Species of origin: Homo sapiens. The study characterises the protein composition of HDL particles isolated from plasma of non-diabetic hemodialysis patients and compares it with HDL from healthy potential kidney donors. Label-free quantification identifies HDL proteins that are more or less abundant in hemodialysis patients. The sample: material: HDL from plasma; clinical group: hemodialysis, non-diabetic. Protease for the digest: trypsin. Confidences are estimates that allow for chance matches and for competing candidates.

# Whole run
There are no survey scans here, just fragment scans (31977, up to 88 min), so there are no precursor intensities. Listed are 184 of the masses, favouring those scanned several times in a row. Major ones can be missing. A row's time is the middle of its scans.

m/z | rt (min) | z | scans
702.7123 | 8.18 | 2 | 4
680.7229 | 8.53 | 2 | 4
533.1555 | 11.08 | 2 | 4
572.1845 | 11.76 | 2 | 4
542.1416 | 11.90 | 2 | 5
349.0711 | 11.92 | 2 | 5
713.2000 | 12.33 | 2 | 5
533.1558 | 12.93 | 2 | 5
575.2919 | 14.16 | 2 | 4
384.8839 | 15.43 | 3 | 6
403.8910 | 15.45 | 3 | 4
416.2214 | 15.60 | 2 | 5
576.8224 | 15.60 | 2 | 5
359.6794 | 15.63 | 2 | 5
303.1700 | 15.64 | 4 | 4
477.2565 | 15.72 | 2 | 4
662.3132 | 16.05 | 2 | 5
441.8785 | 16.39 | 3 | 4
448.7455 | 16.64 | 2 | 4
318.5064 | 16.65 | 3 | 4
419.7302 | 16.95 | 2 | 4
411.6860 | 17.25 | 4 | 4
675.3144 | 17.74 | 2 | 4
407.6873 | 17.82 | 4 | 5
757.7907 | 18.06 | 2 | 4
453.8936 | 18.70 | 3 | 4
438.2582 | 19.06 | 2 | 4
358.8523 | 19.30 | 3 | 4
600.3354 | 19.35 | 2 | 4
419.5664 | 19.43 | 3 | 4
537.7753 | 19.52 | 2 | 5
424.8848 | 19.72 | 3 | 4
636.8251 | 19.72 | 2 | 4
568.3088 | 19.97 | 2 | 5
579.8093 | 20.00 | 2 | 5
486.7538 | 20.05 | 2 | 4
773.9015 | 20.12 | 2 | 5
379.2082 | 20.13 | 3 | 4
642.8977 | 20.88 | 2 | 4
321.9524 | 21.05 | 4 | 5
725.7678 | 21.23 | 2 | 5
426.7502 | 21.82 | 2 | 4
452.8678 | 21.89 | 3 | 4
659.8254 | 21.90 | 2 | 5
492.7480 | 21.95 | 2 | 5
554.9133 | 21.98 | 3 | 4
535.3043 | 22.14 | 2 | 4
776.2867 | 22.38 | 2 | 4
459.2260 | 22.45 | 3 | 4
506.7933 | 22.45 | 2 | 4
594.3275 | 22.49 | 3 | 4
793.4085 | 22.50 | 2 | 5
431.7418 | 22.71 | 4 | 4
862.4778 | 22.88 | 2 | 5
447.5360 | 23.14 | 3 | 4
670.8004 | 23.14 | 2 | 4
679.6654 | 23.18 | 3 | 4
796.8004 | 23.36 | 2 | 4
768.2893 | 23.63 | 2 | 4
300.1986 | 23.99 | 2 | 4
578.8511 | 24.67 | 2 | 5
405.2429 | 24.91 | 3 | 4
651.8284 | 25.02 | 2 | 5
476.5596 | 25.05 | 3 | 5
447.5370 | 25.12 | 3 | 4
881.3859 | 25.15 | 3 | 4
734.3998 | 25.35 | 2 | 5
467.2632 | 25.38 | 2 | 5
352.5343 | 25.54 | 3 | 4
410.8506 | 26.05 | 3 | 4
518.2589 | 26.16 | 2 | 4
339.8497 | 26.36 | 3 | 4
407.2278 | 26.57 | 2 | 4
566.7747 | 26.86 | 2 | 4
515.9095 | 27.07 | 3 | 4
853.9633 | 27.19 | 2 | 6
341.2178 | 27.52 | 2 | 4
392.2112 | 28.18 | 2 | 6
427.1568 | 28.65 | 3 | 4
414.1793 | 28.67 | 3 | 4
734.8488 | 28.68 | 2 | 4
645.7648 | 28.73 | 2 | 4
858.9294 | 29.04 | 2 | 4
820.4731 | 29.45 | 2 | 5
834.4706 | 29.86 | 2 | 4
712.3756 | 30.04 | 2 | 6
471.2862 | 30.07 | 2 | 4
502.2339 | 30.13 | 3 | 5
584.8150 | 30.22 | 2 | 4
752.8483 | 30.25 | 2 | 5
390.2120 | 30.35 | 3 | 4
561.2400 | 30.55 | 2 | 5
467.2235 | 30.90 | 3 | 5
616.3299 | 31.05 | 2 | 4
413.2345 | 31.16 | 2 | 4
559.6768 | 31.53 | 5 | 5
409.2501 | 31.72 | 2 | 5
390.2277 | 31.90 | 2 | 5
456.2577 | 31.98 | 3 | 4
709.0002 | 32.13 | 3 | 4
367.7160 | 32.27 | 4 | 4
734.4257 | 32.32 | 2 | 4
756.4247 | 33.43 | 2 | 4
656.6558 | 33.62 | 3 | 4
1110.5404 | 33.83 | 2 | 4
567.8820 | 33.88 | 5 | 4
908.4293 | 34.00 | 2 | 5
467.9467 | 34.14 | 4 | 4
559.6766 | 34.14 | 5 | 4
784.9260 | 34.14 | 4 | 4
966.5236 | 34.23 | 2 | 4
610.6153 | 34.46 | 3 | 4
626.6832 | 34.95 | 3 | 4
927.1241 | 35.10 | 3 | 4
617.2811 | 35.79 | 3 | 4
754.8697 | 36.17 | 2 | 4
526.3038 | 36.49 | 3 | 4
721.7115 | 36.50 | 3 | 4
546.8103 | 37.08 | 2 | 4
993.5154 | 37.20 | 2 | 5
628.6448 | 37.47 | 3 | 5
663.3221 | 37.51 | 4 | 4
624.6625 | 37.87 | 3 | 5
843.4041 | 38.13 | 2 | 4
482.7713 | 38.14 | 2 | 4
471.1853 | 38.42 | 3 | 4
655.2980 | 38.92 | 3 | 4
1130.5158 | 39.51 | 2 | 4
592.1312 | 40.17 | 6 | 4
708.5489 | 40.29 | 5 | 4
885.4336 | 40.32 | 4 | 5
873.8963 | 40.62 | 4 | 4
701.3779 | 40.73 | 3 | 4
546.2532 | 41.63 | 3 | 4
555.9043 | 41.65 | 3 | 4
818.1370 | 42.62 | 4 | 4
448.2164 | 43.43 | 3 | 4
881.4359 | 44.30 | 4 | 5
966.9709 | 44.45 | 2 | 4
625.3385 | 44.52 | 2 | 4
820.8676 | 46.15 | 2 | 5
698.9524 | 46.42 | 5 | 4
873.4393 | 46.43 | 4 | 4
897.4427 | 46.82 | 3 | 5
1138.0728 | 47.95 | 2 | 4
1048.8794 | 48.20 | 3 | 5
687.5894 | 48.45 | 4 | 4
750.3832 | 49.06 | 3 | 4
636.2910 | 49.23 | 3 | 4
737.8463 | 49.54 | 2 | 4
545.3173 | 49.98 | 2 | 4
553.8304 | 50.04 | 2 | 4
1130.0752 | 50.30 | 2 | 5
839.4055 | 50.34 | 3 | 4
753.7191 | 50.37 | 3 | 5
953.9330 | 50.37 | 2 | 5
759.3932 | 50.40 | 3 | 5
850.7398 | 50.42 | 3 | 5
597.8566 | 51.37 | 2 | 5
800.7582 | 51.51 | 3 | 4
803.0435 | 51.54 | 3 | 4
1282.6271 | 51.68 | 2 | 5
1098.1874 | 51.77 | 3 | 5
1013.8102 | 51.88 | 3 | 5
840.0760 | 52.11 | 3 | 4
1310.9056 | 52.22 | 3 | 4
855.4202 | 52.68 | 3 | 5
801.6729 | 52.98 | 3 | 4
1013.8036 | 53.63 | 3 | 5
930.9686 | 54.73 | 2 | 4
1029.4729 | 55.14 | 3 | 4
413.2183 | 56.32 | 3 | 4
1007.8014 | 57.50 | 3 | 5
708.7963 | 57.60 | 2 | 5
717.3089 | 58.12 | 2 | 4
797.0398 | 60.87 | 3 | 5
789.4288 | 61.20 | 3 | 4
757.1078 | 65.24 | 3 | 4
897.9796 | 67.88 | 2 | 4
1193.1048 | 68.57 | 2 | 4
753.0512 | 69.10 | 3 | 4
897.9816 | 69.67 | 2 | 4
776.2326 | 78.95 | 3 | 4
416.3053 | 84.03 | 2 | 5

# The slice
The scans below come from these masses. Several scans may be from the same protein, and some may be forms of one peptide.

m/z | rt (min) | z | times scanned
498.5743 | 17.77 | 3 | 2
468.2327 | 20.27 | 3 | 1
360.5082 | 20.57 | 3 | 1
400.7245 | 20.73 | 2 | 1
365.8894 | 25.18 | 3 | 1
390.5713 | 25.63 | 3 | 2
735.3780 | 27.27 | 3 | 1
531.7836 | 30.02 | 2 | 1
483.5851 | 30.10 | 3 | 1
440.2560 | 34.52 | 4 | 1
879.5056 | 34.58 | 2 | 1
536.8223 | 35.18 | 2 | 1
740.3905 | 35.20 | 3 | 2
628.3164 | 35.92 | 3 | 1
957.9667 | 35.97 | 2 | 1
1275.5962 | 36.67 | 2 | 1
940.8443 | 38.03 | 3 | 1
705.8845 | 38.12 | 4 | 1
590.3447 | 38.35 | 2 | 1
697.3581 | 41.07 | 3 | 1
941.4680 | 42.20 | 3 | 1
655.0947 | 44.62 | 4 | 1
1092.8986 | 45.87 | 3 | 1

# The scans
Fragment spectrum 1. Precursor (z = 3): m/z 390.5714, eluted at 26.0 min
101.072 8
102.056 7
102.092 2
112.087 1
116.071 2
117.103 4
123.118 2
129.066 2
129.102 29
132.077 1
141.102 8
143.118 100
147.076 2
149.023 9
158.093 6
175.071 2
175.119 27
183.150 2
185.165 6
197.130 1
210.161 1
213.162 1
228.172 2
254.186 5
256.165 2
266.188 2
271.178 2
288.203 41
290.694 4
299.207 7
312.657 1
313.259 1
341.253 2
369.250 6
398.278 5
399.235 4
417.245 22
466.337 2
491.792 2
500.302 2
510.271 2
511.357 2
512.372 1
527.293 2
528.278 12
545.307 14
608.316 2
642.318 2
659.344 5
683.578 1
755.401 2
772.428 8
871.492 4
Proposed peptide: (cam)-IKVLNQELR
Confidence in the match: 90%
Protein: Apolipoprotein D (APOD, P05090)
Marked peaks: 175.119 is y1+ | 288.203 is y2+ | 417.245 is y3+ | 545.307 is y4+ | 659.344 is y5+ | 772.428 is y6+ | 871.492 is y7+ | 500.302 is y8++ | 299.207 is b2+ | 398.278 is b3+ | 511.357 is b4+ | 158.093 is y1-NH3+ | 271.178 is y2-NH3+ | 399.235 is y3-H2O+ | 527.293 is y4-H2O+ | 528.278 is y4-NH3+ | 642.318 is y5-NH3+ | 755.401 is y6-NH3+ | 491.792 is y8-NH3++ | 141.102 is b2-H2O++ | 143.118 is a1+ | 185.165 is internal VL-CO | 213.162 is internal VL | 228.172 is internal KV | 341.253 is internal KVL | 101.072 is immonium Q | 102.056 is immonium E | 112.087 is immonium R-NH3

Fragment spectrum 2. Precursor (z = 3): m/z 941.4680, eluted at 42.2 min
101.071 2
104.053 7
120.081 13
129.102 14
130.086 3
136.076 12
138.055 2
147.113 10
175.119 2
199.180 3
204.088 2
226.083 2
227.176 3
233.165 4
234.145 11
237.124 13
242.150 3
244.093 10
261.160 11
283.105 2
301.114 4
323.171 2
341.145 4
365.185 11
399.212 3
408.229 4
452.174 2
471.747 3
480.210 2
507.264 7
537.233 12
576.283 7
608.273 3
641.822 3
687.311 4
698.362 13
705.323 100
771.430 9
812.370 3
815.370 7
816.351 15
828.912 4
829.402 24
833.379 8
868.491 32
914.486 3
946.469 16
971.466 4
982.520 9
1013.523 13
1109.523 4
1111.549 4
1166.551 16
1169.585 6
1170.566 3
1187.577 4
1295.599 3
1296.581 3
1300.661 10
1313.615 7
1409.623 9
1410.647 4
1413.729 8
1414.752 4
Proposed peptide: NRQEGLMIASSLLNEGYLQPAGDMSK
Confidence in the match: 99%
Protein: Pleckstrin (PLEK, P08567)
Marked peaks: 147.113 is y1+ | 234.145 is y2+ | 365.185 is y3+ | 480.210 is y4+ | 537.233 is y5+ | 608.273 is y6+ | 705.323 is y7+ | 833.379 is y8+ | 946.469 is y9+ | 1109.523 is y10+ | 1166.551 is y11+ | 1295.599 is y12+ | 1409.623 is y13+ | 399.212 is b3+ | 698.362 is b6+ | 829.402 is b7+ | 471.747 is b8++ | 1013.523 is b9+ | 507.264 is b9++ | 1187.577 is b11+ | 1300.661 is b12+ | 1413.729 is b13+ | 828.912 is b15++ | 129.102 is y1-H2O+ | 130.086 is y1-NH3+ | 687.311 is y7-H2O+ | 815.370 is y8-H2O+ | 816.351 is y8-NH3+ | 812.370 is b7-NH3+ | 1169.585 is b11-H2O+ | 1170.566 is b11-NH3+ | 641.822 is b12-H2O++ | 199.180 is internal LL-CO | 226.083 is internal NE-H2O | 227.176 is internal LL | 242.150 is internal LQ | 244.093 is internal NE | 283.105 is internal NEG-H2O | 301.114 is internal NEG | 341.145 is internal PAGD | 101.071 is immonium Q | 104.053 is immonium M | 136.076 is immonium Y

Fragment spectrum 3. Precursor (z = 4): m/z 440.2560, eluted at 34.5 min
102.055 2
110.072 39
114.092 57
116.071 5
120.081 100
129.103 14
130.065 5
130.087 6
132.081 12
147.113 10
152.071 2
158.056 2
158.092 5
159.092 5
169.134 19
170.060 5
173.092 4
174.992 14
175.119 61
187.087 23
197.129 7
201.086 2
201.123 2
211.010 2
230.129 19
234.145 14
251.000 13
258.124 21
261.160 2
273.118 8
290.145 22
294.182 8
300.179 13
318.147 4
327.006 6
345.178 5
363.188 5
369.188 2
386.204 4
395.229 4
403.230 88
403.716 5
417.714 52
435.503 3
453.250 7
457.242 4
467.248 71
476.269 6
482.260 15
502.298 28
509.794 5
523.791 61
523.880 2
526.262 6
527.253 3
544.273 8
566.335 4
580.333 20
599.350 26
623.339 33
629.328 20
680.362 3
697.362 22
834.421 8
Proposed peptide: RPDSLQHVLLPVLDR
Confidence in the match: 99%
Protein: Complement factor D (CFD, P00746)
Marked peaks: 175.119 is y1+ | 290.145 is y2+ | 403.230 is y3+ | 502.298 is y4+ | 599.350 is y5+ | 300.179 is y5++ | 369.188 is b3+ | 697.362 is b6+ | 834.421 is b7+ | 417.714 is b7++ | 467.248 is b8++ | 523.791 is b9++ | 580.333 is b10++ | 158.092 is y1-NH3+ | 273.118 is y2-NH3+ | 386.204 is y3-NH3+ | 169.134 is internal PV-CO | 197.129 is internal PV | 201.123 is internal SL | 110.072 is immonium H
Further peaks fit a co-eluting peptide: DKVNSFFSTFK (3+), giving 147.113 is y1+ | 294.182 is y2+ | 395.229 is y3+ | 457.242 is b4+ | 482.260 is y4+ | 544.273 is b5+ | 629.328 is y5+

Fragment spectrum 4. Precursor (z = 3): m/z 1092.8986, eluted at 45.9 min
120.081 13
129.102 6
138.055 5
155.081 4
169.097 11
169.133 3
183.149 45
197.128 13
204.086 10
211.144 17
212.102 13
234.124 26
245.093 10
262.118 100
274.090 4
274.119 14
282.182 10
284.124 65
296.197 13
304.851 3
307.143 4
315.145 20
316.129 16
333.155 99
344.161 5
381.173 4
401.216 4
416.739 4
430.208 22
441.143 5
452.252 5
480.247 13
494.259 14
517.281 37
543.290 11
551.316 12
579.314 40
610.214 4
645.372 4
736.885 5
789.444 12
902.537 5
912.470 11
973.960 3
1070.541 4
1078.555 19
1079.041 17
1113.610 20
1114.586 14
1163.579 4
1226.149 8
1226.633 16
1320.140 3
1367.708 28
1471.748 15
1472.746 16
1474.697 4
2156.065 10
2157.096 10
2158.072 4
Proposed peptide: NFAPIPGEPVVPILC(cam)SNPNFPEELKPLC(cam)K
Confidence in the match: 90%
Protein: Guanylin (GUCA2A, Q02747)
Marked peaks: 307.143 is y2+ | 517.281 is y4+ | 645.372 is y5+ | 1113.610 is y9+ | 1471.748 is y12+ | 2156.065 is y18+ | 1078.555 is y18++ | 1226.149 is y21++ | 1367.708 is y24++ | 1472.746 is y26++ | 262.118 is b2+ | 333.155 is b3+ | 430.208 is b4+ | 543.290 is b5+ | 129.102 is y1-H2O+ | 245.093 is b2-NH3+ | 315.145 is b3-H2O+ | 316.129 is b3-NH3+ | 234.124 is a2+ | 155.081 is internal PG | 169.097 is internal AP | 169.133 is internal PV-CO | 183.149 is internal PI-CO | 197.128 is internal PV | 211.144 is internal PI | 212.102 is internal NP | 282.182 is internal API | 284.124 is internal PGE | 296.197 is internal PVV | 480.247 is internal PGEPV | 494.259 is internal PIPGE | 579.314 is internal PGEPVV | 120.081 is immonium F

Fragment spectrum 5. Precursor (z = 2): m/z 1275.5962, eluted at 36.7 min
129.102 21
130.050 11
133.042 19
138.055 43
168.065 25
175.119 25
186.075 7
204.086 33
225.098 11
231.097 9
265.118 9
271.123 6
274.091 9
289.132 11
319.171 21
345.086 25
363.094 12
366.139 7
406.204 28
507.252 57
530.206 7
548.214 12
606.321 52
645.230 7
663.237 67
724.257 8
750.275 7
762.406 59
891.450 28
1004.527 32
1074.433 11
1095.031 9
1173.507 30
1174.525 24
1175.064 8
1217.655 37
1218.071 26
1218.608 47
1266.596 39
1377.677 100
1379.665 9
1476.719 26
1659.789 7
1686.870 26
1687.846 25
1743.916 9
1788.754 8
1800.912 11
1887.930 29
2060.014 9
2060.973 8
Proposed peptide: DSC(cam)KGDSGGPLVC(cam)GGVLEGVVTSGSR
Confidence in the match: 99%
Protein: Complement factor D (CFD, P00746)
Marked peaks: 175.119 is y1+ | 319.171 is y3+ | 406.204 is y4+ | 507.252 is y5+ | 606.321 is y6+ | 762.406 is y8+ | 891.450 is y9+ | 1004.527 is y10+ | 1217.655 is y13+ | 1377.677 is y14+ | 1476.719 is y15+ | 1686.870 is y17+ | 1743.916 is y18+ | 1800.912 is y19+ | 1887.930 is y20+ | 2060.014 is y22+ | 1218.071 is y25++ | 363.094 is b3+ | 548.214 is b5+ | 663.237 is b6+ | 750.275 is b7+ | 1074.433 is b11+ | 1173.507 is b12+ | 1788.754 is b18+ | 345.086 is b3-H2O+ | 530.206 is b5-H2O+ | 645.230 is b6-H2O+ | 1266.596 is precursor-H2O++ | 289.132 is internal C(cam)K | 133.042 is immonium C(cam)

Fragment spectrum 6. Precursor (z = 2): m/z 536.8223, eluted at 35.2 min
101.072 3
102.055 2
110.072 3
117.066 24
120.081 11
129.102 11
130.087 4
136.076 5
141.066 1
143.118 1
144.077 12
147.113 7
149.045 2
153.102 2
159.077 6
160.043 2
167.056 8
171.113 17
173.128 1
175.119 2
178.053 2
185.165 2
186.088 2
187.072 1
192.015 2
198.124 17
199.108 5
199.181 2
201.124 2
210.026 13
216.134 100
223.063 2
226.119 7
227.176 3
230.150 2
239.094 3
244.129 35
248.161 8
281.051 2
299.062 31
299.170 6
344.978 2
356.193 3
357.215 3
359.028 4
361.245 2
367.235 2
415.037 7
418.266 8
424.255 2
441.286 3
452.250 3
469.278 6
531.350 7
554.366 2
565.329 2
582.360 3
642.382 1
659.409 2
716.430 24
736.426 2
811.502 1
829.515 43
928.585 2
Proposed peptide: (cam)-SVLGQLGITK
Confidence in the match: 80%
Protein: Alpha-1-antitrypsin (SERPINA1, P01009), if the peptide is right
Marked peaks: 147.113 is y1+ | 248.161 is y2+ | 361.245 is y3+ | 418.266 is y4+ | 531.350 is y5+ | 659.409 is y6+ | 716.430 is y7+ | 829.515 is y8+ | 928.585 is y9+ | 244.129 is b2+ | 357.215 is b3+ | 129.102 is y1-H2O+ | 130.087 is y1-NH3+ | 230.150 is y2-H2O+ | 642.382 is y6-NH3+ | 811.502 is y8-H2O+ | 226.119 is b2-H2O+ | 117.066 is a1+ | 216.134 is a2+ | 143.118 is internal LG-CO | 171.113 is internal LG | 186.088 is internal GQ | 299.170 is internal LGQ | 356.193 is internal GQLG | 101.072 is immonium Q

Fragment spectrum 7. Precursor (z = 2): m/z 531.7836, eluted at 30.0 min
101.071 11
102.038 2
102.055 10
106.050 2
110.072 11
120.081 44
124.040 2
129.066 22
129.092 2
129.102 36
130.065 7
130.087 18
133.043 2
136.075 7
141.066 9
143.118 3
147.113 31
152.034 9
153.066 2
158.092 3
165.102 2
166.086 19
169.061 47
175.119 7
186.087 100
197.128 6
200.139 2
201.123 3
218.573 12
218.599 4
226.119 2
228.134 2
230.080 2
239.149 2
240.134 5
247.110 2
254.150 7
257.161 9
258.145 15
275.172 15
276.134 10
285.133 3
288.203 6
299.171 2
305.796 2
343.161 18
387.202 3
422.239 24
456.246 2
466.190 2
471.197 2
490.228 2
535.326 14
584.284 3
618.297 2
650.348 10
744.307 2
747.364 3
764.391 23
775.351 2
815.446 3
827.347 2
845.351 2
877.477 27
Proposed peptide: GQINDIFQK
Confidence in the match: 99%
Protein: Angiopoietin-related protein 3 (ANGPTL3, Q9Y5C1)
Marked peaks: 147.113 is y1+ | 275.172 is y2+ | 422.239 is y3+ | 535.326 is y4+ | 650.348 is y5+ | 764.391 is y6+ | 877.477 is y7+ | 186.087 is b2+ | 299.171 is b3+ | 129.102 is y1-H2O+ | 130.087 is y1-NH3+ | 257.161 is y2-H2O+ | 258.145 is y2-NH3+ | 747.364 is y6-NH3+ | 169.061 is b2-NH3+ | 158.092 is a2+ | 200.139 is internal IN-CO | 228.134 is internal IN | 276.134 is internal FQ | 343.161 is internal IND | 456.246 is internal INDI | 490.228 is internal NDIF | 101.071 is immonium Q | 120.081 is immonium F

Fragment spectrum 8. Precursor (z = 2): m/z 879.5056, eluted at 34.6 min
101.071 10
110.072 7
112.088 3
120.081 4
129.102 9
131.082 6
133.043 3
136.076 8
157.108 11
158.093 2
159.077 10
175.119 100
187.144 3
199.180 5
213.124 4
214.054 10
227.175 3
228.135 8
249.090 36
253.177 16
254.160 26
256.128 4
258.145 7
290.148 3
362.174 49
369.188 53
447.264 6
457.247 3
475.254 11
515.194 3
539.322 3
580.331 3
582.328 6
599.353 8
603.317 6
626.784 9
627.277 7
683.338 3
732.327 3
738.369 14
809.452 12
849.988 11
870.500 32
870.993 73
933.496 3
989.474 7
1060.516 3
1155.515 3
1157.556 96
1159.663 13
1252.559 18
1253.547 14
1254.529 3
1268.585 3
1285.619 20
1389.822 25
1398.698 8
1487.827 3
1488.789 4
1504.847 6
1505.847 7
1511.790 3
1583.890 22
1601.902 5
The same neutral mass as scan 3, at another charge and at about the same time. The peaks in common include scan 3's b3+, b10++, y1+, y2+ and y5+.
Proposed peptide: RPDSLQHVLLPVLDR
Confidence in the match: 99%
Protein: Complement factor D (CFD, P00746)
Marked peaks: 175.119 is y1+ | 290.148 is y2+ | 599.353 is y5+ | 1389.822 is y12+ | 1504.847 is y13+ | 1601.902 is y14+ | 254.160 is b2+ | 369.188 is b3+ | 933.496 is b8+ | 1159.663 is b10+ | 580.331 is b10++ | 1583.890 is b14+ | 157.108 is y1-H2O+ | 158.093 is y1-NH3+ | 582.328 is y5-NH3+ | 1487.827 is y13-NH3+ | 870.500 is precursor-H2O++ | 870.993 is precursor-NH3++ | 199.180 is internal LL-CO | 227.175 is internal LL | 101.071 is immonium Q | 110.072 is immonium H | 112.088 is immonium R-NH3 | 1505.847 is y13+ isotope
Further peaks fit a co-eluting peptide: TM(ox)LLQPAGSLGSYSYR (2+), giving 249.090 is b2+ | 362.174 is b3+ | 603.317 is b5+ | 732.327 is y6+ | 989.474 is y9+ | 1157.556 is y11+ | 1285.619 is y12+ | 1398.698 is y13+ | 1511.790 is y14+

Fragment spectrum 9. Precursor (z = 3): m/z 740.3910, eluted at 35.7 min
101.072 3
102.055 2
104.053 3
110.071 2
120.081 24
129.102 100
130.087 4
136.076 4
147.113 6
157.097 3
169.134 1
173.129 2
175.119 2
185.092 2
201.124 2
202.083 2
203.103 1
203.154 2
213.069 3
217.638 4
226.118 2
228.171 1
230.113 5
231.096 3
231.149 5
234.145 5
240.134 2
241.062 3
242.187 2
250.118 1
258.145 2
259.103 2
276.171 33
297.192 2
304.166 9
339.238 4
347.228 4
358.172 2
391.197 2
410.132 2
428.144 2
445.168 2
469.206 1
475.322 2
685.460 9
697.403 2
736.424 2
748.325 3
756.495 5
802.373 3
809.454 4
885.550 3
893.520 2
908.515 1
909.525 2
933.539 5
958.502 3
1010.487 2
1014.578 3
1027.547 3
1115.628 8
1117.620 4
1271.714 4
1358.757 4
Proposed peptide: (cam)-VFSNGADLSGVTEEAPLKLSK
Confidence in the match: 85%
Protein: Alpha-1-antitrypsin (SERPINA1, P01009)
Marked peaks: 147.113 is y1+ | 234.145 is y2+ | 347.228 is y3+ | 475.322 is y4+ | 685.460 is y6+ | 756.495 is y7+ | 1014.578 is y9+ | 1115.628 is y10+ | 1271.714 is y12+ | 1358.757 is y13+ | 736.424 is y14++ | 958.502 is y19++ | 157.097 is b1+ | 304.166 is b2+ | 391.197 is b3+ | 748.325 is b7+ | 130.087 is y1-NH3+ | 129.102 is a1+ | 276.171 is a2+ | 173.129 is internal LS-CO | 201.124 is internal LS | 202.083 is internal SN | 203.103 is internal TE-CO | 231.096 is internal TE | 240.134 is internal LSG-H2O | 242.187 is internal LK | 258.145 is internal LSG | 259.103 is internal SNG | 339.238 is internal PLK | 102.055 is immonium E | 120.081 is immonium F

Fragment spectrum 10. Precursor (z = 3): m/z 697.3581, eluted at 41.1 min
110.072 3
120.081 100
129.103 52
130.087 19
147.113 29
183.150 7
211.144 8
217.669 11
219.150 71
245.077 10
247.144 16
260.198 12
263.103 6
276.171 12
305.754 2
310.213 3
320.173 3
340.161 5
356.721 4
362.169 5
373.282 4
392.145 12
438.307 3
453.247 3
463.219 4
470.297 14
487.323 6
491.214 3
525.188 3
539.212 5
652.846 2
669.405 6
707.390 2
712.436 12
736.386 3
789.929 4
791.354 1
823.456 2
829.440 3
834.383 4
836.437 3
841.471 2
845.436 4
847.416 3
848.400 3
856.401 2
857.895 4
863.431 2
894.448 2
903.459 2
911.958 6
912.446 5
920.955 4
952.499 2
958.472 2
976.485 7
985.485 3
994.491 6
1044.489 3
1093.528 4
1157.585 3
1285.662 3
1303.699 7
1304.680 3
Proposed peptide: FVEDTC(cam)RLALVYC(cam)SLIK at M+3
Confidence in the match: 30%
Protein: Protein unc-13 homolog D (UNC13D, Q70J99), if the peptide is right
Marked peaks: 147.113 is y1+ | 260.198 is y2+ | 373.282 is y3+ | 920.955 is y15++ | 247.144 is b2+ | 491.214 is b4+ | 1304.680 is b11+ | 652.846 is b11++ | 857.895 is b14++ | 129.103 is y1-H2O+ | 130.087 is y1-NH3+ | 789.929 is y13-H2O++ | 911.958 is y15-H2O++ | 912.446 is y15-NH3++ | 219.150 is a2+ | 463.219 is a4+ | 245.077 is internal ED | 120.081 is immonium F

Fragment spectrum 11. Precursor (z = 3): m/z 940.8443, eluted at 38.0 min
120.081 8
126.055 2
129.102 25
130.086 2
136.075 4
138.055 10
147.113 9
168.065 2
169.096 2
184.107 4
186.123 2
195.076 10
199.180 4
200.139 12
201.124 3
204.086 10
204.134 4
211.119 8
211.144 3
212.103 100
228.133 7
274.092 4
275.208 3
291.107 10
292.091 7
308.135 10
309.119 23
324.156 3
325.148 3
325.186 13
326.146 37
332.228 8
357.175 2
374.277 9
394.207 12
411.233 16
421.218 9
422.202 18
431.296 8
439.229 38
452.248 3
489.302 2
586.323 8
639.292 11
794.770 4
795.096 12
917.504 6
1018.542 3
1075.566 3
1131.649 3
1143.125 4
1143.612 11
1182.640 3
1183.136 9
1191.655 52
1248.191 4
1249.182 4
Proposed peptide: NPNLPPETVDSLK(cam)NILTSNNIDVKK
Confidence in the match: 15%
Alternative assignments: NPNLPPE(cam)TVDSLKNILTSNNIDVKK (10%); NPNLPPETVD(cam)SLKNILTSNNIDVKK (10%)
The site of the modification is ambiguous.
Protein: Apolipoprotein D (APOD, P05090), if the peptide is right
Marked peaks, taking the likeliest candidate: 147.113 is y1+ | 275.208 is y2+ | 374.277 is y3+ | 489.302 is y4+ | 917.504 is y8+ | 1143.125 is y20++ | 1191.655 is y21++ | 1248.191 is y22++ | 212.103 is b2+ | 326.146 is b3+ | 439.229 is b4+ | 129.102 is y1-H2O+ | 130.086 is y1-NH3+ | 1182.640 is y21-H2O++ | 1183.136 is y21-NH3++ | 195.076 is b2-NH3+ | 308.135 is b3-H2O+ | 309.119 is b3-NH3+ | 421.218 is b4-H2O+ | 422.202 is b4-NH3+ | 184.107 is a2+ | 411.233 is a4+ | 200.139 is internal NL-CO | 201.124 is internal TV | 211.144 is internal LP | 228.133 is internal NL | 324.156 is internal PPE | 325.186 is internal PNL

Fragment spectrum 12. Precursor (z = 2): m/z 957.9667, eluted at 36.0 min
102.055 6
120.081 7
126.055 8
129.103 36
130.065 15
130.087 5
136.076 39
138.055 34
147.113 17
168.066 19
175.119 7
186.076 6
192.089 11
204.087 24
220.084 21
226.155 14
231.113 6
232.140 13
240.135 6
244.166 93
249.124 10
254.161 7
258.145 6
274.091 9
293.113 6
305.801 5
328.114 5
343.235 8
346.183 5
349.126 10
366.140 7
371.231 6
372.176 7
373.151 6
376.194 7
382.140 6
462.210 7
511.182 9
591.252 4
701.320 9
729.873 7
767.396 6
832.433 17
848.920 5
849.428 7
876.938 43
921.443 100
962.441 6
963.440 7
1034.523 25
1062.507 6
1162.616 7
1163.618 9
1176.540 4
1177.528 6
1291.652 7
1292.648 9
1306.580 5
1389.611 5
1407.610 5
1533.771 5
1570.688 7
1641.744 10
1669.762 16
Proposed peptide: W(diox)YEIEKIPTTFENGR
Confidence in the match: 90%
Protein: Apolipoprotein D (APOD, P05090)
Marked peaks: 175.119 is y1+ | 232.140 is y2+ | 346.183 is y3+ | 921.443 is y8+ | 1034.523 is y9+ | 1162.616 is y10+ | 1291.652 is y11+ | 1533.771 is y13+ | 767.396 is y13++ | 848.920 is y14++ | 382.140 is b2+ | 511.182 is b3+ | 371.231 is internal IEK | 372.176 is internal EIE | 102.055 is immonium E | 120.081 is immonium F | 136.076 is immonium Y | 849.428 is y14++ isotope | 1163.618 is y10+ isotope | 1292.648 is y11+ isotope

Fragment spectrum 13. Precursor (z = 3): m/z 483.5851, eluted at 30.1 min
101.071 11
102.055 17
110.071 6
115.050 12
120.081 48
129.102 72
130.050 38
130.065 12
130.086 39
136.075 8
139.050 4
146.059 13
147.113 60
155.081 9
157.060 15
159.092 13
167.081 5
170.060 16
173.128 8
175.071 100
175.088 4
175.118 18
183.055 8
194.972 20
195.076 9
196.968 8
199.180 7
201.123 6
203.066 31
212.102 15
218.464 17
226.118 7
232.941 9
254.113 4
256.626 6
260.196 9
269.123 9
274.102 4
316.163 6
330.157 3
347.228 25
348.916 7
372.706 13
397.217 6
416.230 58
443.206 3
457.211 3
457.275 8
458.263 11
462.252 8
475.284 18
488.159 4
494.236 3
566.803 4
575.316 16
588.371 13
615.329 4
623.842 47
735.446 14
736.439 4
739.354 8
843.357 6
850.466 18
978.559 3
Proposed peptide: DSPGNKDFLQSLK
Confidence in the match: 99%
Protein: Alpha-2-antiplasmin (SERPINF2, P08697)
Marked peaks: 147.113 is y1+ | 260.196 is y2+ | 347.228 is y3+ | 475.284 is y4+ | 588.371 is y5+ | 735.446 is y6+ | 850.466 is y7+ | 978.559 is y8+ | 575.316 is y10++ | 623.842 is y11++ | 416.230 is y11+++ | 203.066 is b2+ | 129.102 is y1-H2O+ | 130.086 is y1-NH3+ | 457.275 is y4-H2O+ | 458.263 is y4-NH3+ | 566.803 is y10-NH3++ | 615.329 is y11-NH3++ | 843.357 is b8-H2O+ | 175.071 is a2+ | 155.081 is internal PG | 173.128 is internal SL-CO | 201.123 is internal SL | 269.123 is internal PGN | 397.217 is internal PGNK | 101.071 is immonium Q | 120.081 is immonium F

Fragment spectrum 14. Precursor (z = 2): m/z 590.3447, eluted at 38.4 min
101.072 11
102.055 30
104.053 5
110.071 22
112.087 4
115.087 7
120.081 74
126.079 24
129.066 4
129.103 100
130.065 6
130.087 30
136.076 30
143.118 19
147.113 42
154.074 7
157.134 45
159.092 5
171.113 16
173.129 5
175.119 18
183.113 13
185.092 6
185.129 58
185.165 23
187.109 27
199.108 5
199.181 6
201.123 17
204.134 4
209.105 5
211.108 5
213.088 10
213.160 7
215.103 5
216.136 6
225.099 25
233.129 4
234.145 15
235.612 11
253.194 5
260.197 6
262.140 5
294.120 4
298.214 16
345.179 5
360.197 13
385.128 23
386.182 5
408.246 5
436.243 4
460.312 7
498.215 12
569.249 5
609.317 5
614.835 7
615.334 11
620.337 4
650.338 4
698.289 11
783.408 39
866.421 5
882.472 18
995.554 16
Proposed peptide: LALVYC(cam)SLIK
Confidence in the match: 99%
Protein: Protein unc-13 homolog D (UNC13D, Q70J99)
Marked peaks: 147.113 is y1+ | 260.197 is y2+ | 460.312 is y4+ | 620.337 is y5+ | 783.408 is y6+ | 882.472 is y7+ | 995.554 is y8+ | 185.129 is b2+ | 298.214 is b3+ | 129.103 is y1-H2O+ | 130.087 is y1-NH3+ | 157.134 is a2+ | 136.076 is immonium Y

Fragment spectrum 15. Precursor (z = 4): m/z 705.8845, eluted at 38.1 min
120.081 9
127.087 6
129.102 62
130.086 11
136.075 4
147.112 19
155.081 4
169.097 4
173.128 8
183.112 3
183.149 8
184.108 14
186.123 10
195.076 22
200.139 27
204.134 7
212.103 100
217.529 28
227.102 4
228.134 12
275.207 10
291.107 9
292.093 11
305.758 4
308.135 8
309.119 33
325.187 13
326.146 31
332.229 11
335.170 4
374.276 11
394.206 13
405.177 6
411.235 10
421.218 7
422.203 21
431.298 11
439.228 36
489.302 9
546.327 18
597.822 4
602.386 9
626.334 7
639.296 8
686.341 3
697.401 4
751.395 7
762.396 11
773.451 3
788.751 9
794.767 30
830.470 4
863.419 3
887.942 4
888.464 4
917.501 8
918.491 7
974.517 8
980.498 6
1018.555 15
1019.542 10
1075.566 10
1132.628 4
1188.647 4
Proposed peptide: NPNLPPETVDSLK(cam)NILTSNNIDVKK
Confidence in the match: 35%
Alternative assignments: NPNLPPETVD(cam)SLKNILTSNNIDVKK (20%); NPNLPPE(cam)TVDSLKNILTSNNIDVKK (10%)
The site of the modification is ambiguous.
Protein: Apolipoprotein D (APOD, P05090), if the peptide is right
Marked peaks, taking the likeliest candidate: 147.112 is y1+ | 275.207 is y2+ | 374.276 is y3+ | 489.302 is y4+ | 602.386 is y5+ | 830.470 is y7+ | 917.501 is y8+ | 1018.555 is y9+ | 794.767 is y21+++ | 212.103 is b2+ | 326.146 is b3+ | 439.228 is b4+ | 863.419 is b8+ | 129.102 is y1-H2O+ | 130.086 is y1-NH3+ | 195.076 is b2-NH3+ | 308.135 is b3-H2O+ | 309.119 is b3-NH3+ | 421.218 is b4-H2O+ | 422.203 is b4-NH3+ | 184.108 is a2+ | 411.235 is a4+ | 200.139 is internal NL-CO | 227.102 is internal PE | 228.134 is internal NL | 325.187 is internal PNL | 639.296 is internal PPETVD

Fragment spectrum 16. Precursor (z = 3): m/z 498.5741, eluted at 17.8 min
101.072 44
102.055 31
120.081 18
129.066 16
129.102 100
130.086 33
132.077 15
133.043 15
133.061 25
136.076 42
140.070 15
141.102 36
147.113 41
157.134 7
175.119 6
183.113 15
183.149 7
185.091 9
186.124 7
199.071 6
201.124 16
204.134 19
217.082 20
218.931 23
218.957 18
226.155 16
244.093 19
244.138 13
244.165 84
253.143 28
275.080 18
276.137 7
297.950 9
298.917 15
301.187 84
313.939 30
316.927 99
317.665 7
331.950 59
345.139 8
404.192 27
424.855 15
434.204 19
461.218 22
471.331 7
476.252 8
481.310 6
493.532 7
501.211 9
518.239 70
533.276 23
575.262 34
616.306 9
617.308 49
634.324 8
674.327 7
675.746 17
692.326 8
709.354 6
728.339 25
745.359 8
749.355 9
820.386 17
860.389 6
Proposed peptide: (cam)-KM(ox)TVTDQVNC(cam)PK
Confidence in the match: 65%
Alternative assignments: K(cam)M(ox)TVTDQVNC(cam)PK (10%)
The site of the modification is ambiguous.
Protein: Apolipoprotein D (APOD, P05090), if the peptide is right
Marked peaks, taking the likeliest candidate: 147.113 is y1+ | 244.165 is y2+ | 404.192 is y3+ | 518.239 is y4+ | 617.308 is y5+ | 745.359 is y6+ | 860.389 is y7+ | 186.124 is b1+ | 434.204 is b3+ | 533.276 is b4+ | 634.324 is b5+ | 317.665 is b5++ | 749.355 is b6+ | 129.102 is y1-H2O+ | 130.086 is y1-NH3+ | 226.155 is y2-H2O+ | 501.211 is y4-NH3+ | 728.339 is y6-NH3+ | 616.306 is b5-H2O+ | 345.139 is internal TDQ | 101.072 is immonium Q | 133.043 is immonium C(cam)

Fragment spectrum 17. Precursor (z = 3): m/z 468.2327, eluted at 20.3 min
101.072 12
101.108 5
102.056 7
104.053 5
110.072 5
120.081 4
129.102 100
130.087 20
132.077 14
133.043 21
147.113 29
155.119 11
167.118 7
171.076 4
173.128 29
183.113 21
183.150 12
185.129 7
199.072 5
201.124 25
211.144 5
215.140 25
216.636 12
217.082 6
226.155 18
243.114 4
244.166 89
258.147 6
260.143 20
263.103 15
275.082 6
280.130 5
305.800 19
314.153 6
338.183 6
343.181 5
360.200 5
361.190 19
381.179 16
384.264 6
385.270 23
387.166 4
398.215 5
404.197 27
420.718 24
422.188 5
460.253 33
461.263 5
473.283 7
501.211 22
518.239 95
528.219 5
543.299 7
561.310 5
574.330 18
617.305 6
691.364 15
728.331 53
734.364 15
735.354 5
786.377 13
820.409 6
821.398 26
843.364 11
Proposed peptide: KMTVTD(-h2o)QVNC(cam)PK
Confidence in the match: 65%
Alternative assignments: KMTVT(-h2o)DQVNC(cam)PK (25%)
The site of the modification is ambiguous.
Protein: Apolipoprotein D (APOD, P05090)
Marked peaks, taking the likeliest candidate: 147.113 is y1+ | 244.166 is y2+ | 404.197 is y3+ | 518.239 is y4+ | 617.305 is y5+ | 260.143 is b2+ | 361.190 is b3+ | 561.310 is b5+ | 786.377 is b7+ | 129.102 is y1-H2O+ | 130.087 is y1-NH3+ | 226.155 is y2-H2O+ | 387.166 is y3-NH3+ | 501.211 is y4-NH3+ | 243.114 is b2-NH3+ | 343.181 is b3-H2O+ | 543.299 is b5-H2O+ | 101.108 is a1+ | 171.076 is internal TD(-h2o)-CO | 173.128 is internal TV-CO | 183.113 is internal TV-H2O | 199.072 is internal TD(-h2o) | 201.124 is internal TV | 275.082 is internal NC(cam) | 101.072 is immonium Q | 104.053 is immonium M | 133.043 is immonium C(cam)

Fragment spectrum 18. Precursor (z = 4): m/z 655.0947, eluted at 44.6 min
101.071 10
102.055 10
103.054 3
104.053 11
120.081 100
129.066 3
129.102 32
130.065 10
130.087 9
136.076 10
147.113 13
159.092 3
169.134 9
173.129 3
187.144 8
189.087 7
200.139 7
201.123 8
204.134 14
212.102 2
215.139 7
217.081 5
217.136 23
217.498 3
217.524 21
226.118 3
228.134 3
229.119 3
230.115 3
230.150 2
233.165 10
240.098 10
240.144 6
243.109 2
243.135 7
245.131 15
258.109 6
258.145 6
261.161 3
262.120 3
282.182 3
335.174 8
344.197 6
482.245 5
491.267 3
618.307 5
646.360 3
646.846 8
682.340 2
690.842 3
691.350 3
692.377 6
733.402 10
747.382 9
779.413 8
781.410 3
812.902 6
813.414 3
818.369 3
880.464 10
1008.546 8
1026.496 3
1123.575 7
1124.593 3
Proposed peptide: FNKPFVFLMIEQN(deam)TKSPLFMGK
Confidence in the match: 95%
Protein: Alpha-1-antitrypsin (SERPINA1, P01009)
Marked peaks: 147.113 is y1+ | 204.134 is y2+ | 335.174 is y3+ | 482.245 is y4+ | 692.377 is y6+ | 779.413 is y7+ | 1008.546 is y9+ | 1123.575 is y10+ | 690.842 is y12++ | 747.382 is y13++ | 812.902 is y14++ | 262.120 is b2+ | 733.402 is b6+ | 880.464 is b7+ | 1124.593 is b9+ | 129.102 is y1-H2O+ | 130.087 is y1-NH3+ | 682.340 is y12-NH3++ | 189.087 is internal N(deam)T-CO | 215.139 is internal IE-CO | 217.081 is internal N(deam)T | 217.136 is internal LM-CO | 230.115 is internal EQ-CO | 230.150 is internal TK | 233.165 is internal FL-CO | 240.098 is internal EQ-H2O | 243.135 is internal IE | 245.131 is internal LM | 258.109 is internal EQ | 261.161 is internal FL | 344.197 is internal PFV | 491.267 is internal PFVF | 101.071 is immonium Q | 102.055 is immonium E | 104.053 is immonium M | 120.081 is immonium F

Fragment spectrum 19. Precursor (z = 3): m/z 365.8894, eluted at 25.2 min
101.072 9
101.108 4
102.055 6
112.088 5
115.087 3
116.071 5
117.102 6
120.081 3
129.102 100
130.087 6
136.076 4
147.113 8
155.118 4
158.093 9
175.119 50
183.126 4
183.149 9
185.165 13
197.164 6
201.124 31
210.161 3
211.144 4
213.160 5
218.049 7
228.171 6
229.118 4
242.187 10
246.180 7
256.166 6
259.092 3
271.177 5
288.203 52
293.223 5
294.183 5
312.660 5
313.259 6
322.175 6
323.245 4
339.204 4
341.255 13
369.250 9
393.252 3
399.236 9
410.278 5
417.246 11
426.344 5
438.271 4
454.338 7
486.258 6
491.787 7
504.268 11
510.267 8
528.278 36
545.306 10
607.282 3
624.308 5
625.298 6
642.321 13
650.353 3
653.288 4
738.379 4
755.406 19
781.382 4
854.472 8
Compared with scan 1, the neutral mass is about 74.05 Da lighter. Recurring here: that scan's y1+, y2+, y3+ and y4+.
Proposed peptide: IKVLN(-nh3)QELR
Confidence in the match: 50%
Alternative assignments: IKVLNQ(-nh3)ELR (25%)
The site of the modification is ambiguous.
Protein: Apolipoprotein D (APOD, P05090), if the peptide is right
Marked peaks, taking the likeliest candidate: 175.119 is y1+ | 288.203 is y2+ | 417.246 is y3+ | 545.306 is y4+ | 642.321 is y5+ | 755.406 is y6+ | 854.472 is y7+ | 491.787 is y8++ | 242.187 is b2+ | 341.255 is b3+ | 454.338 is b4+ | 158.093 is y1-NH3+ | 271.177 is y2-NH3+ | 399.236 is y3-H2O+ | 528.278 is y4-NH3+ | 624.308 is y5-H2O+ | 625.298 is y5-NH3+ | 312.660 is y5-H2O++ | 738.379 is y6-NH3+ | 323.245 is b3-H2O+ | 313.259 is a3+ | 426.344 is a4+ | 185.165 is internal VL-CO | 213.160 is internal VL | 228.171 is internal KV | 438.271 is internal KVLN(-nh3) | 101.072 is immonium Q | 101.108 is immonium K | 102.055 is immonium E | 112.088 is immonium R-NH3

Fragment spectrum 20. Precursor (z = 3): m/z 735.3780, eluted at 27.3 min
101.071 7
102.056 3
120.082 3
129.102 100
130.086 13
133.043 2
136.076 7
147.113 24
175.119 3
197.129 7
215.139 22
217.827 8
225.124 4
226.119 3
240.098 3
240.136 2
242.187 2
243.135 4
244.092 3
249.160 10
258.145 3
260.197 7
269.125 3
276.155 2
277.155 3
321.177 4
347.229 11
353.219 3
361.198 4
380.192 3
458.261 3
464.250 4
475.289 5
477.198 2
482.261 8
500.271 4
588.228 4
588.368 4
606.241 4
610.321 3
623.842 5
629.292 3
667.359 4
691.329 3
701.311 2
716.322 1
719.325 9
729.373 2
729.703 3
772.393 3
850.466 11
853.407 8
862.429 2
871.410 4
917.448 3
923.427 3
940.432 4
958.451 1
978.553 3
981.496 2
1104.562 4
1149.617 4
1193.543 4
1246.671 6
Relative to scan 13, this peptide measures about 755.38 Da heavier. Shared peaks include scan 13's y1+, y2+, y3+, y4+, y5+, y7+, y8+ and y11++. Shifted by that mass: that scan's b2+ to 958.451 (b8+ here).
Proposed peptide: ELKEQQDSPGNKDFLQSLK
Confidence in the match: 99%
Protein: Alpha-2-antiplasmin (SERPINF2, P08697)
Marked peaks: 147.113 is y1+ | 260.197 is y2+ | 347.229 is y3+ | 475.289 is y4+ | 588.368 is y5+ | 850.466 is y7+ | 978.553 is y8+ | 1149.617 is y10+ | 1246.671 is y11+ | 623.842 is y11++ | 667.359 is y12++ | 917.448 is y16++ | 981.496 is y17++ | 243.135 is b2+ | 500.271 is b4+ | 871.410 is b7+ | 958.451 is b8+ | 129.102 is y1-H2O+ | 130.086 is y1-NH3+ | 242.187 is y2-H2O+ | 458.261 is y4-NH3+ | 225.124 is b2-H2O+ | 353.219 is b3-H2O+ | 482.261 is b4-H2O+ | 610.321 is b5-H2O+ | 853.407 is b7-H2O+ | 940.432 is b8-H2O+ | 102.056 is a1+ | 215.139 is a2+ | 729.373 is precursor-H2O+++ | 729.703 is precursor-NH3+++ | 240.136 is internal KE-H2O | 244.092 is internal QD | 258.145 is internal KE | 269.125 is internal PGN | 101.071 is immonium Q | 120.082 is immonium F

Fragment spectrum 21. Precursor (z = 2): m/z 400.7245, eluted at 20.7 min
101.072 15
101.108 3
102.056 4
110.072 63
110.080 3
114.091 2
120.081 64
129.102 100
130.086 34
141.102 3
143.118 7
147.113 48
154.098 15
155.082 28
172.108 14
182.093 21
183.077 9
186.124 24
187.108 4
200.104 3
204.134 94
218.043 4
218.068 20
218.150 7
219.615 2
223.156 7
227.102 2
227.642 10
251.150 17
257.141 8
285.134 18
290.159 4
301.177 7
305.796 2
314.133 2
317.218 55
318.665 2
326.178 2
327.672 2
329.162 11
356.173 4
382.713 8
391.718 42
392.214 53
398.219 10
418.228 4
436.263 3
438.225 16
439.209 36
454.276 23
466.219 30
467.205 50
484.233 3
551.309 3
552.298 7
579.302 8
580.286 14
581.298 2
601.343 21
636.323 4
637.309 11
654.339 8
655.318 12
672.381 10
Proposed peptide: QAFHLGK
Confidence in the match: 99%
Protein: Apolipoprotein D (APOD, P05090)
Marked peaks: 147.113 is y1+ | 204.134 is y2+ | 317.218 is y3+ | 454.276 is y4+ | 227.642 is y4++ | 601.343 is y5+ | 301.177 is y5++ | 672.381 is y6+ | 200.104 is b2+ | 484.233 is b4+ | 654.339 is b6+ | 327.672 is b6++ | 129.102 is y1-H2O+ | 130.086 is y1-NH3+ | 186.124 is y2-H2O+ | 187.108 is y2-NH3+ | 436.263 is y4-H2O+ | 182.093 is b2-H2O+ | 183.077 is b2-NH3+ | 329.162 is b3-H2O+ | 466.219 is b4-H2O+ | 467.205 is b4-NH3+ | 579.302 is b5-H2O+ | 580.286 is b5-NH3+ | 290.159 is b5-H2O++ | 636.323 is b6-H2O+ | 637.309 is b6-NH3+ | 318.665 is b6-H2O++ | 101.072 is a1+ | 172.108 is a2+ | 391.718 is precursor-H2O++ | 392.214 is precursor-NH3++ | 223.156 is internal HL-CO | 251.150 is internal HL | 257.141 is internal FH-CO | 285.134 is internal FH | 356.173 is internal AFH | 398.219 is internal FHL | 101.108 is immonium K | 110.072 is immonium H | 120.081 is immonium F

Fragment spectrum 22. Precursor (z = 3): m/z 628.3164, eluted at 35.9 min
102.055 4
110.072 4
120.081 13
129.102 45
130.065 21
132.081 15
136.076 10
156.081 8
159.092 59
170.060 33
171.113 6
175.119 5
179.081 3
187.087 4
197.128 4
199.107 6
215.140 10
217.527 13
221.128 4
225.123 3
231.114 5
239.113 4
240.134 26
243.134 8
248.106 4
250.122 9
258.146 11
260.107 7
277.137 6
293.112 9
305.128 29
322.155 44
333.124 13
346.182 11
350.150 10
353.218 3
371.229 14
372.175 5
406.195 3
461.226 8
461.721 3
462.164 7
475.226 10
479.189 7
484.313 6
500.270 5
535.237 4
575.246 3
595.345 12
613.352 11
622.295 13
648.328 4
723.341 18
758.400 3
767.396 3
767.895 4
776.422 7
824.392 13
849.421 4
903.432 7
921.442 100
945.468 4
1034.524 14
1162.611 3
Against scan 12, this peptide measures about 31.99 Da lighter. Recurring here: that scan's y1+, y3+, y8+, y9+, y10+ and y13++. Moved by the same mass: scan 12's b2+ to 350.150, b3+ to 479.189.
Proposed peptide: WYEIEKIPTTFENGR
Confidence in the match: 99%
Protein: Apolipoprotein D (APOD, P05090)
Marked peaks: 175.119 is y1+ | 346.182 is y3+ | 475.226 is y4+ | 622.295 is y5+ | 723.341 is y6+ | 824.392 is y7+ | 921.442 is y8+ | 461.226 is y8++ | 1034.524 is y9+ | 1162.611 is y10+ | 767.396 is y13++ | 350.150 is b2+ | 479.189 is b3+ | 849.421 is b6+ | 903.432 is y8-H2O+ | 758.400 is y13-H2O++ | 945.468 is b7-NH3+ | 322.155 is a2+ | 171.113 is internal PT-CO | 199.107 is internal PT | 215.140 is internal EI-CO | 225.123 is internal EI-H2O | 240.134 is internal EK-H2O | 243.134 is internal EI | 258.146 is internal EK | 293.112 is internal YE | 353.218 is internal IEK-H2O | 371.229 is internal IEK | 372.175 is internal EIE | 406.195 is internal YEI | 484.313 is internal IEKI | 500.270 is internal EIEK | 535.237 is internal YEIE | 102.055 is immonium E | 120.081 is immonium F | 136.076 is immonium Y | 159.092 is immonium W | 767.895 is y13++ isotope

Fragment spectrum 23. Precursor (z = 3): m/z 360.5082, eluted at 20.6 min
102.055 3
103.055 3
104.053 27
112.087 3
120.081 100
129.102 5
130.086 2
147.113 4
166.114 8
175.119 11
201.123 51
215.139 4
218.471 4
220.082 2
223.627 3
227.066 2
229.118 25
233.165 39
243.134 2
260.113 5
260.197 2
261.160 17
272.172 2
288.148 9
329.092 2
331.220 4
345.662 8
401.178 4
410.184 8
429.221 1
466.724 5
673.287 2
Proposed peptide: FLEN(deam)EDRR
Confidence in the match: 99%
Protein: Alpha-1-antitrypsin (SERPINA1, P01009)
Marked peaks: 175.119 is y1+ | 331.220 is y2+ | 166.114 is y2++ | 223.627 is y3++ | 288.148 is y4++ | 345.662 is y5++ | 410.184 is y6++ | 466.724 is y7++ | 261.160 is b2+ | 429.221 is y3-NH3+ | 673.287 is y5-NH3+ | 401.178 is y6-H2O++ | 233.165 is a2+ | 215.139 is internal LE-CO | 243.134 is internal LE | 102.055 is immonium E | 112.087 is immonium R-NH3 | 120.081 is immonium F

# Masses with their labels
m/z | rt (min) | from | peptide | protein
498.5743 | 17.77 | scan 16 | (cam)-KM(ox)TVTDQVNC(cam)PK (uncertain) | APOD, if the peptide is right
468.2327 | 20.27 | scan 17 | KMTVTD(-h2o)QVNC(cam)PK (site uncertain) | APOD
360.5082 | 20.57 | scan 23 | FLEN(deam)EDRR | SERPINA1
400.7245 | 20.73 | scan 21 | QAFHLGK | APOD
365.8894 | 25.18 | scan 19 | IKVLN(-nh3)QELR (uncertain) | APOD, if the peptide is right
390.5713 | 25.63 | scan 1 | (cam)-IKVLNQELR | APOD
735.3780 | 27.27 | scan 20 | ELKEQQDSPGNKDFLQSLK | SERPINF2
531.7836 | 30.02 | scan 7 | GQINDIFQK | ANGPTL3
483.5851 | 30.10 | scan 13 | DSPGNKDFLQSLK | SERPINF2
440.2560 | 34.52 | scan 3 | RPDSLQHVLLPVLDR | CFD
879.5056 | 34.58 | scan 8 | RPDSLQHVLLPVLDR | CFD
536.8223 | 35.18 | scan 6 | (cam)-SVLGQLGITK (uncertain) | SERPINA1, if the peptide is right
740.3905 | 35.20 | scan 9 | (cam)-VFSNGADLSGVTEEAPLKLSK | SERPINA1
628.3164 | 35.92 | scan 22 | WYEIEKIPTTFENGR | APOD
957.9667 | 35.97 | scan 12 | W(diox)YEIEKIPTTFENGR | APOD
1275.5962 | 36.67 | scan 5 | DSC(cam)KGDSGGPLVC(cam)GGVLEGVVTSGSR | CFD
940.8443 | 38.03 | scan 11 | NPNLPPETVDSLK(cam)NILTSNNIDVKK (only a guess) | APOD, if the peptide is right
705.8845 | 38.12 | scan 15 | NPNLPPETVDSLK(cam)NILTSNNIDVKK (only a guess) | APOD, if the peptide is right
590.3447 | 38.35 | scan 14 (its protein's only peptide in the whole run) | LALVYC(cam)SLIK | UNC13D (rests on one peptide)
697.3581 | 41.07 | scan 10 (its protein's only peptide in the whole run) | FVEDTC(cam)RLALVYC(cam)SLIK at M+3 (only a guess) | UNC13D, if the peptide is right (rests on one peptide)
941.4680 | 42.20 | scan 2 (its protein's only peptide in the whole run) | NRQEGLMIASSLLNEGYLQPAGDMSK | PLEK (rests on one peptide)
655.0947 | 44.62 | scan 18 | FNKPFVFLMIEQN(deam)TKSPLFMGK | SERPINA1
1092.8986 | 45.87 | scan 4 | NFAPIPGEPVVPILC(cam)SNPNFPEELKPLC(cam)K | GUCA2A

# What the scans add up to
- Scans 1, 12, 17, 21 and 22: 4 peptides of Apolipoprotein D (APOD, P05090). These scans cover residues 21-27, 46-60, 74-82 and 176-187 of its 189 residues. Scans 11, 15, 16 and 19 may belong here too.
- Scans 3, 5 and 8: 2 peptides of Complement factor D (CFD, P00746). These scans cover residues 162-176 and 202-227 of its 253 residues.
- Scans 9, 18 and 23: 3 peptides of Alpha-1-antitrypsin (SERPINA1, P01009). These scans cover residues 299-306, 335-355 and 390-411 of its 418 residues. Scan 6 may belong here too.
- Scans 13 and 20: 2 peptides of Alpha-2-antiplasmin (SERPINF2, P08697). These scans cover residues 443-461 of its 491 residues.